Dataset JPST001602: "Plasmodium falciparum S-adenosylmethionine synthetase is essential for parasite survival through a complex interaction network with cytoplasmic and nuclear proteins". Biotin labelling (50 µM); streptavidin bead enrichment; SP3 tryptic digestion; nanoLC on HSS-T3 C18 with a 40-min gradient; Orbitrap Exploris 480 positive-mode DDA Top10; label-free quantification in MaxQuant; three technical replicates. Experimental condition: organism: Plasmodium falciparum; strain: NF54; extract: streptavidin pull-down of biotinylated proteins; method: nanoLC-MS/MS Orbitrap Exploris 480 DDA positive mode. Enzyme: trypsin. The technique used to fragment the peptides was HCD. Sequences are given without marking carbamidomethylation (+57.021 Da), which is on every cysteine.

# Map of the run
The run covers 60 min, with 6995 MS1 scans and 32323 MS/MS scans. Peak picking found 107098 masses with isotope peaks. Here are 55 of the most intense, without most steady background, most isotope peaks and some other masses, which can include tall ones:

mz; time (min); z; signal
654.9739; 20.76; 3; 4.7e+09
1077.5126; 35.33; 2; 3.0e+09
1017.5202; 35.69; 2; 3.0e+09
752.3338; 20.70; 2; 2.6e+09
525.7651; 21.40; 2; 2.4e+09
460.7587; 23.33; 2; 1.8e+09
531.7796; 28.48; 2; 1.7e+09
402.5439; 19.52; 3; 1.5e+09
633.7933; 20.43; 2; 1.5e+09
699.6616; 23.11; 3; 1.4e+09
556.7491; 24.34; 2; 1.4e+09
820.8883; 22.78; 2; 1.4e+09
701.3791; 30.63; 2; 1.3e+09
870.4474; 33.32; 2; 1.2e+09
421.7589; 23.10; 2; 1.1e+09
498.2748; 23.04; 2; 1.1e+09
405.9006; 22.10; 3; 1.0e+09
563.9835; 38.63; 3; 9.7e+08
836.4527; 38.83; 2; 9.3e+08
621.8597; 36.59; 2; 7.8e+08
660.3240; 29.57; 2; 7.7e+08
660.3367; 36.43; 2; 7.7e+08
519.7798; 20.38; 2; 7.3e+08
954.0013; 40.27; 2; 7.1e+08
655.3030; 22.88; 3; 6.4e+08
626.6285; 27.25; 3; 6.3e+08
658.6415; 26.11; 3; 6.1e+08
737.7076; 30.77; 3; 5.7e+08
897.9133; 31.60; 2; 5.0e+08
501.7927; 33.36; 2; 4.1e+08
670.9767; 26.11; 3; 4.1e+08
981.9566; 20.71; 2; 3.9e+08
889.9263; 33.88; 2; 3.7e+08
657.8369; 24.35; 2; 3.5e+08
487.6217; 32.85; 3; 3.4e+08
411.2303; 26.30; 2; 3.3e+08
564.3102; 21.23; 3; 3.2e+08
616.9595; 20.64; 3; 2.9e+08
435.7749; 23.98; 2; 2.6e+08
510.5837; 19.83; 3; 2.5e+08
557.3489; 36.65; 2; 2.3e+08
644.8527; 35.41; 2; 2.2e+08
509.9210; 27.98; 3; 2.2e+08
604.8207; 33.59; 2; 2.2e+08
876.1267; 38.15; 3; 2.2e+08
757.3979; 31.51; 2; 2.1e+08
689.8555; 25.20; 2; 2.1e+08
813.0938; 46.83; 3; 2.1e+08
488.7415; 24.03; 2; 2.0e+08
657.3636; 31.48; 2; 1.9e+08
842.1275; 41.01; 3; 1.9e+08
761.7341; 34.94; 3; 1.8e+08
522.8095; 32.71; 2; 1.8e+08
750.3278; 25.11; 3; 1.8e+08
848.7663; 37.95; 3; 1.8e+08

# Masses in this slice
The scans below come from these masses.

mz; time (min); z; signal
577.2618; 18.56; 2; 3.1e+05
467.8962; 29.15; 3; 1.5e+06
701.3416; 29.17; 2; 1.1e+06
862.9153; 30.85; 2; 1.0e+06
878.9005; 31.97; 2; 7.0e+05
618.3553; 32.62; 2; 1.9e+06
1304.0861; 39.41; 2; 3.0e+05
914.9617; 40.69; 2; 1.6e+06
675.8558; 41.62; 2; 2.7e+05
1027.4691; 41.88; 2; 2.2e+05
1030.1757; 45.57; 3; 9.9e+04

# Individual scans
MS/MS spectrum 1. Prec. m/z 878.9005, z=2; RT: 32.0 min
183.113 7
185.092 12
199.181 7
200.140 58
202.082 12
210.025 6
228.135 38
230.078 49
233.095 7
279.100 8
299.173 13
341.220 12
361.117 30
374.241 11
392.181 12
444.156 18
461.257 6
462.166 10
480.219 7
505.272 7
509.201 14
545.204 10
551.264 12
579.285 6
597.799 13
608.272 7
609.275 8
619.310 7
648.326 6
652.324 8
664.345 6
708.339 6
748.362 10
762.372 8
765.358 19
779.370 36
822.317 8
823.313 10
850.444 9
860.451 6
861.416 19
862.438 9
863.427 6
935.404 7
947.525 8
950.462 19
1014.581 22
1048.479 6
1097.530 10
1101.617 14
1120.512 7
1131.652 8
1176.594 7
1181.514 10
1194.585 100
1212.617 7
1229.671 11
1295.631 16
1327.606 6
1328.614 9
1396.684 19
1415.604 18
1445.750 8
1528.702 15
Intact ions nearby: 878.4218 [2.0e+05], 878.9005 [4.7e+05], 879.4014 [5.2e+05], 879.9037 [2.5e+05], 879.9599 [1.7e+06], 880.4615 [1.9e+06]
Annotated peaks: 762.372 y6+, 863.427 y7+, 950.462 y8+, 1097.530 y9+, 1194.585 y10+, 597.799 y10++, 1295.631 y11+, 648.326 y11++, 1396.684 y12+, 230.078 b2+, 361.117 b3+, 462.166 b4+, 444.156 b4-H2O+, 545.204 b5-H2O+, 202.082 a2+
Possible peptides:
#1 NDMTTPFSTCNDILK | 99%

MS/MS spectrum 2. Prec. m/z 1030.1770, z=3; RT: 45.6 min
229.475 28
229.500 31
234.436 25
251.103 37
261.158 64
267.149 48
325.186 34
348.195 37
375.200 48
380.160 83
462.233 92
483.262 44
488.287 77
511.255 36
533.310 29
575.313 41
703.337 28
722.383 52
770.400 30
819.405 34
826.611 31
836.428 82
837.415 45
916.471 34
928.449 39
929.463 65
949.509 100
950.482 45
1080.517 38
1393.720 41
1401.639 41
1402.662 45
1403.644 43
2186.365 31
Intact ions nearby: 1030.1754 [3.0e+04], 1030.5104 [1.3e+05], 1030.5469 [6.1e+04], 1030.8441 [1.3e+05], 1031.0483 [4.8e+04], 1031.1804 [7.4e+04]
Annotated peaks: 261.158 y2+, 375.200 y3+, 462.233 y4+, 575.313 y5+, 722.383 y6+, 836.428 y7+, 949.509 y8+, 251.103 b2+, 511.255 b4+, 819.405 y7-NH3+, 380.160 b3-H2O+, 1402.662 b12-H2O+, 483.262 a4+, 325.186 internal LNP, 348.195 internal SFL, 488.287 internal FLLN
Possible peptides:
#1 YSFLLNPNNQQTSENEFILNFLSNNK | 90%

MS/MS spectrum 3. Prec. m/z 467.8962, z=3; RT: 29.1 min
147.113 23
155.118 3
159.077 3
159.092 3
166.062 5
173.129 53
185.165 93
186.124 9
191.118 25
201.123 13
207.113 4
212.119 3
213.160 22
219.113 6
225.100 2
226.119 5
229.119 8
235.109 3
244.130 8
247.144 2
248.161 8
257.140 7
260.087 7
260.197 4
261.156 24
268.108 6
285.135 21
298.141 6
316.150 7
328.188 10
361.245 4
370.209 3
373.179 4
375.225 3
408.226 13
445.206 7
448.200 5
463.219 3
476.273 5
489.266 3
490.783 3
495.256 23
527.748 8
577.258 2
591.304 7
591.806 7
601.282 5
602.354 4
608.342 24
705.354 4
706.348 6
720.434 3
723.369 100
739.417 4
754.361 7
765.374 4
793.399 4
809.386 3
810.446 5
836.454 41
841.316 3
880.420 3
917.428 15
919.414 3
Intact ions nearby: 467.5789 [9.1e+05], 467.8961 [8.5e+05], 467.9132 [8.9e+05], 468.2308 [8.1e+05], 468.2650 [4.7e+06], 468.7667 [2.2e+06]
Annotated peaks: 147.113 y1+, 248.161 y2+, 361.245 y3+, 476.273 y4+, 591.304 y5+, 754.361 y6+, 917.428 y7+, 527.748 y8++, 601.282 y9++, 201.123 b2+, 173.129 a2+, 448.200 internal FHY
Possible peptides:
#1 SLFHYYDDLTK | 99%
Looks chimeric with: VLDLSFNK, 2+, precursor 468.27. Ions: 213.160 b2+, 261.156 y2+, 328.188 b3+, 408.226 y3+, 495.256 y4+, 608.342 y5+, 723.369 y6+, 836.454 y7+

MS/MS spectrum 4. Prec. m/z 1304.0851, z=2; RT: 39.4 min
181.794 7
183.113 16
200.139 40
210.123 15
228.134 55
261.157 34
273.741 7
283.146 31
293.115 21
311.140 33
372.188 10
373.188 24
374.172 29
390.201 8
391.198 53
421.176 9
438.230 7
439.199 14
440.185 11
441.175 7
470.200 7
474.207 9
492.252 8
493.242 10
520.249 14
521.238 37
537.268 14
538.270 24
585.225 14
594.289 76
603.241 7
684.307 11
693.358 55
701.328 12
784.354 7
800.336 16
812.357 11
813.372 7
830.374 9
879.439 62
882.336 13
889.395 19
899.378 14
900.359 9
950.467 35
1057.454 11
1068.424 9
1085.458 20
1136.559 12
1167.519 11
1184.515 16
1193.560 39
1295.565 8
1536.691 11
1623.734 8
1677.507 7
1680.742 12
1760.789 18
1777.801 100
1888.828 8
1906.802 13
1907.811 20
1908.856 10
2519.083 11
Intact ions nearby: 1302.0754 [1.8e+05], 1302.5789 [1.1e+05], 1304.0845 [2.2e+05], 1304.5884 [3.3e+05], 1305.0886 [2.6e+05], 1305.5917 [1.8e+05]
Annotated peaks: 261.157 y2+, 390.201 y3+, 537.268 y4+, 594.289 y5+, 693.358 y6+, 879.439 y7+, 950.467 y8+, 1136.559 y9+, 1193.560 y10+, 1536.691 y13+, 1623.734 y14+, 812.357 y14++, 1680.742 y15+, 1777.801 y16+, 889.395 y16++, 1906.802 y17+, 228.134 b2+, 391.198 b3+, 538.270 b4+, 701.328 b5+, 830.374 b6+, 372.188 y3-H2O+, 1760.789 y16-NH3+, 1888.828 y17-H2O+, 210.123 b2-H2O+, 373.188 b3-H2O+, 374.172 b3-NH3+, 520.249 b4-H2O+, 521.238 b4-NH3+, 684.307 b5-NH3+, 1167.519 b10-H2O+, 200.139 a2+, 1295.565 precursor-NH3++, 283.146 internal YF-CO, 293.115 internal YE, 311.140 internal YF, 440.185 internal FYE, 470.200 internal PGSNN, 585.225 internal PGSNND, 603.241 internal YFYE, 1907.811 y17+ isotope
Possible peptides:
#1 QVYFYEPGSNNDGWAWVGFENK | 99%

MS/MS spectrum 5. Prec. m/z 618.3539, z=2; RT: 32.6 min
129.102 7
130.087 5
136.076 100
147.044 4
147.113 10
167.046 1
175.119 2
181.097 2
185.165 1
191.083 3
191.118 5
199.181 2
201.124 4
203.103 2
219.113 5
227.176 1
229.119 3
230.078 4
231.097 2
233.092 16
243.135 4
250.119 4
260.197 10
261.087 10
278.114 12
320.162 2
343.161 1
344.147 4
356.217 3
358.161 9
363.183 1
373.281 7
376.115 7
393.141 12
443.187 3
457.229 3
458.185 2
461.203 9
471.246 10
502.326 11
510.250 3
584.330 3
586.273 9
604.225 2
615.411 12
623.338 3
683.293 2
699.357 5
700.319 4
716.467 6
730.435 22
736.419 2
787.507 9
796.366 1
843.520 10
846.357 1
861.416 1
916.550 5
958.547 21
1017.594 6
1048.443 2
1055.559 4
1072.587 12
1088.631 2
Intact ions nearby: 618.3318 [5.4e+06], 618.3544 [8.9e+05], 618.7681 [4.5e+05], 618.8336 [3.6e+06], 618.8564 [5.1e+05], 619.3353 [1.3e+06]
Annotated peaks: 175.119 y1+, 502.326 y4+, 615.411 y5+, 716.467 y6+, 787.507 y7+, 916.550 y8+, 1017.594 y9+, 1088.631 y10+, 219.113 b2+, 320.162 b3+, 191.118 a2+
Possible peptides:
#1 FATEATITILR | 90%
Looks chimeric with: YNDLDIEIIK, 2+, precursor 618.33. Ions: 147.113 y1+, 260.197 y2+, 278.114 b2+, 373.281 y3+, 393.141 b3+, 730.435 y6+, 843.520 y7+, 958.547 y8+, 1072.587 y9+

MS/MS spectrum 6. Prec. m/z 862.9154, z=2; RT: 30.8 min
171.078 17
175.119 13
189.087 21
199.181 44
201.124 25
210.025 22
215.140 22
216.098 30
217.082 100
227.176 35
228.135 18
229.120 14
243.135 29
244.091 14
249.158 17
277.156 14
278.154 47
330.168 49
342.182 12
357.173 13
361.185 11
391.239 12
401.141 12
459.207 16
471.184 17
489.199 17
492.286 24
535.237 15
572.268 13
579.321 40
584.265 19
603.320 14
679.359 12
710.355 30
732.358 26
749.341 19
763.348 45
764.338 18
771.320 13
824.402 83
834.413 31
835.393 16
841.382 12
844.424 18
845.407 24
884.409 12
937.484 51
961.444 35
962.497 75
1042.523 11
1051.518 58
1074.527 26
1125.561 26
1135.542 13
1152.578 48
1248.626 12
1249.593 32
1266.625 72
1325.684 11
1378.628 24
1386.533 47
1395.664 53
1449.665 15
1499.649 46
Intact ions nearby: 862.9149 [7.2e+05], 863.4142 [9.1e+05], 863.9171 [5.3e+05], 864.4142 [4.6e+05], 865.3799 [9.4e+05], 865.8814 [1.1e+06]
Annotated peaks: 278.154 y2+, 391.239 y3+, 492.286 y4+, 579.321 y5+, 710.355 y6+, 824.402 y7+, 937.484 y8+, 1051.518 y9+, 1152.578 y10+, 1266.625 y11+, 1395.664 y12+, 217.082 b2+, 330.168 b3+, 459.207 b4+, 1135.542 y10-NH3+, 1248.626 y11-H2O+, 1249.593 y11-NH3+, 1378.628 y12-NH3+, 771.320 b7-NH3+, 884.409 b8-NH3+, 189.087 a2+, 201.124 internal DI-CO, 215.140 internal TI, 216.098 internal NT, 228.135 internal NI, 229.120 internal DI, 243.135 internal IE, 244.091 internal EN
Possible peptides:
#1 TDIENTNINMSTIMK | 99%

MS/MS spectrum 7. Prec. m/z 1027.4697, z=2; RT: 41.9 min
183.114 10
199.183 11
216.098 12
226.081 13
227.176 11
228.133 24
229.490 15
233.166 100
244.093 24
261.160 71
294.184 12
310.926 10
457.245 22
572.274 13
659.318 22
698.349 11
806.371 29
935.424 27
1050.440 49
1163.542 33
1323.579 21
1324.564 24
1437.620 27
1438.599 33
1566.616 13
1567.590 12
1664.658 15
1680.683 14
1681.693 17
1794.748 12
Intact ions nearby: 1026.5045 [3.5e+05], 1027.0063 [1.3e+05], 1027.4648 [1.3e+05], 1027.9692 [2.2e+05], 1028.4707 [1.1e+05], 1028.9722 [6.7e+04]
Annotated peaks: 294.184 y2+, 457.245 y3+, 572.274 y4+, 806.371 y6+, 935.424 y7+, 1050.440 y8+, 1163.542 y9+, 1323.579 y10+, 1437.620 y11+, 1566.616 y12+, 1680.683 y13+, 261.160 b2+, 233.166 a2+, 199.183 internal LL-CO, 216.098 internal NE-CO, 226.081 internal NE-H2O, 227.176 internal LL, 228.133 internal LN, 244.093 internal NE, 1681.693 y13+ isotope
Possible peptides:
#1 FLLNENCIDEFSDYFK | 99%

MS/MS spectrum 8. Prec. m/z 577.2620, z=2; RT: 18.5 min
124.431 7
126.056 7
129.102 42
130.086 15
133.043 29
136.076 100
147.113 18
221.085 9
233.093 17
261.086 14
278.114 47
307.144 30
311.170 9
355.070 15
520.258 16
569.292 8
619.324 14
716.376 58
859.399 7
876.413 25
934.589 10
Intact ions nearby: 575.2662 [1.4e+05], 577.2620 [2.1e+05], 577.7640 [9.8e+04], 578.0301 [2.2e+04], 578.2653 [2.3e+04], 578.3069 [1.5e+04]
Annotated peaks: 147.113 y1+, 307.144 y2+, 520.258 y4+, 619.324 y5+, 716.376 y6+, 876.413 y7+, 278.114 b2+, 129.102 y1-H2O+, 130.086 y1-NH3+, 261.086 b2-NH3+, 311.170 internal PVN, 133.043 Imm-C(cam), 136.076 Imm-Y
Possible peptides:
#1 YNCPVNVCK | 99%

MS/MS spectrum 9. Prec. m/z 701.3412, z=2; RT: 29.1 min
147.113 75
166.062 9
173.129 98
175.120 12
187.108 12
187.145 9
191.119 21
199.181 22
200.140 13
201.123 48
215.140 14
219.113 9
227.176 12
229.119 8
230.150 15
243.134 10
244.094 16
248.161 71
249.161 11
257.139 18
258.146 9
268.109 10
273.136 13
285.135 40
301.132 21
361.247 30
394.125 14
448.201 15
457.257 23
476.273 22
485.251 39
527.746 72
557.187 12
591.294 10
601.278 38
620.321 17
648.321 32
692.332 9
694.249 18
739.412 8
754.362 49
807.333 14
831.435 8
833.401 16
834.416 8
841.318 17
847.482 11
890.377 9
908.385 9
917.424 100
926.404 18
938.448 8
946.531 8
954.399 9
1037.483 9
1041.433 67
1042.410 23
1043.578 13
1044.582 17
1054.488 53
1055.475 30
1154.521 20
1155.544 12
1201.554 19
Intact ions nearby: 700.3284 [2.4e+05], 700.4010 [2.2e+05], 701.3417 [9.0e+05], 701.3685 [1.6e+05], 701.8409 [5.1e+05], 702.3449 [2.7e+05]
Same neutral mass as scan 3, at another charge and at about the same time. Recurring here: that scan's y2+, y3+, y4+, y5+, y6+, y7+, y8++ and y9++.
Annotated peaks: 147.113 y1+, 248.161 y2+, 361.247 y3+, 476.273 y4+, 591.294 y5+, 754.362 y6+, 917.424 y7+, 1054.488 y8+, 527.746 y8++, 1201.554 y9+, 601.278 y9++, 201.123 b2+, 485.251 b4+, 648.321 b5+, 926.404 b7+, 1041.433 b8+, 1154.521 b9+, 230.150 y2-H2O+, 173.129 a2+, 457.257 a4+, 620.321 a5+, 692.332 precursor-H2O++, 187.145 internal LT-CO, 215.140 internal LT, 229.119 internal DL, 257.139 internal FH-CO, 273.136 internal HY-CO, 285.135 internal FH, 301.132 internal HY, 394.125 internal YDD, 448.201 internal FHY, 557.187 internal YYDD
Possible peptides:
#1 SLFHYYDDLTK | 99%

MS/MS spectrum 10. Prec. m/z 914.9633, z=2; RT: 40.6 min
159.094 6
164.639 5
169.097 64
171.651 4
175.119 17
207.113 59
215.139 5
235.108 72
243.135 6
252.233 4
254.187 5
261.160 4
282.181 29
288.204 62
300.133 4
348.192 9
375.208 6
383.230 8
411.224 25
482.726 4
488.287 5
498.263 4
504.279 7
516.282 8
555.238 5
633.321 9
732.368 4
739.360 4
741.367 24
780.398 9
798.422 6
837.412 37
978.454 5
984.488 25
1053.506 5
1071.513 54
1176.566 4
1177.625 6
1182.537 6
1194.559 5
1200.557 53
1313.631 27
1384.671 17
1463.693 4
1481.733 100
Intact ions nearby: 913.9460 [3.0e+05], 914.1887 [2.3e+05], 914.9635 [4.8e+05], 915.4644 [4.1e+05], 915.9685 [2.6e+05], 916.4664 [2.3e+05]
Annotated peaks: 175.119 y1+, 288.204 y2+, 504.279 y4+, 633.321 y5+, 780.398 y6+, 837.412 y7+, 984.488 y8+, 1071.513 y9+, 1200.557 y10+, 1313.631 y11+, 1384.671 y12+, 1481.733 y13+, 741.367 y13++, 235.108 b2+, 348.192 b3+, 516.282 b5+, 1053.506 y9-H2O+, 1182.537 y10-H2O+, 732.368 y13-H2O++, 207.113 a2+, 488.287 a5+, 169.097 internal PA, 215.139 internal IE-CO, 243.135 internal IE, 282.181 internal IPA, 411.224 internal PAIE
Possible peptides:
#1 AYIPAIESFGFETDLR | 99%

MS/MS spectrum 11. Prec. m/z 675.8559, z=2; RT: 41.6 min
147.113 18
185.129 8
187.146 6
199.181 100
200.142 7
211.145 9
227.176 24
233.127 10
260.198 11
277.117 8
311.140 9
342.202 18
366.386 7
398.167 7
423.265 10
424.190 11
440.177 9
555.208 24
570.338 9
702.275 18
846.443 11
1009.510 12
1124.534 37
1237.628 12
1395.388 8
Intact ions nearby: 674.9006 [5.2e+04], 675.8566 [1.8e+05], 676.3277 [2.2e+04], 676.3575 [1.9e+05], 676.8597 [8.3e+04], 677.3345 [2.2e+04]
Annotated peaks: 147.113 y1+, 260.198 y2+, 423.265 y3+, 570.338 y4+, 846.443 y6+, 1009.510 y7+, 1124.534 y8+, 1237.628 y9+, 227.176 b2+, 342.202 b3+, 199.181 a2+, 277.117 internal FE, 311.140 internal YF, 424.190 internal FEF, 555.208 internal DYFE
Possible peptides:
#1 LLDYFEFYIK | 99%

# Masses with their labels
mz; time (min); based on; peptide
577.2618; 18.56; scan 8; YNCPVNVCK
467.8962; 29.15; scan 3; SLFHYYDDLTK
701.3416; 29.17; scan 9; SLFHYYDDLTK
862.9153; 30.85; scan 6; TDIENTNINMSTIMK
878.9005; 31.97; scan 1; NDMTTPFSTCNDILK
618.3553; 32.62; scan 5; FATEATITILR
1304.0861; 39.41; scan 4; QVYFYEPGSNNDGWAWVGFENK
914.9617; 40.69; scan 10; AYIPAIESFGFETDLR
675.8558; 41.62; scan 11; LLDYFEFYIK
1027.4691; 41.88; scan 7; FLLNENCIDEFSDYFK
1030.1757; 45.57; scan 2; YSFLLNPNNQQTSENEFILNFLSNNK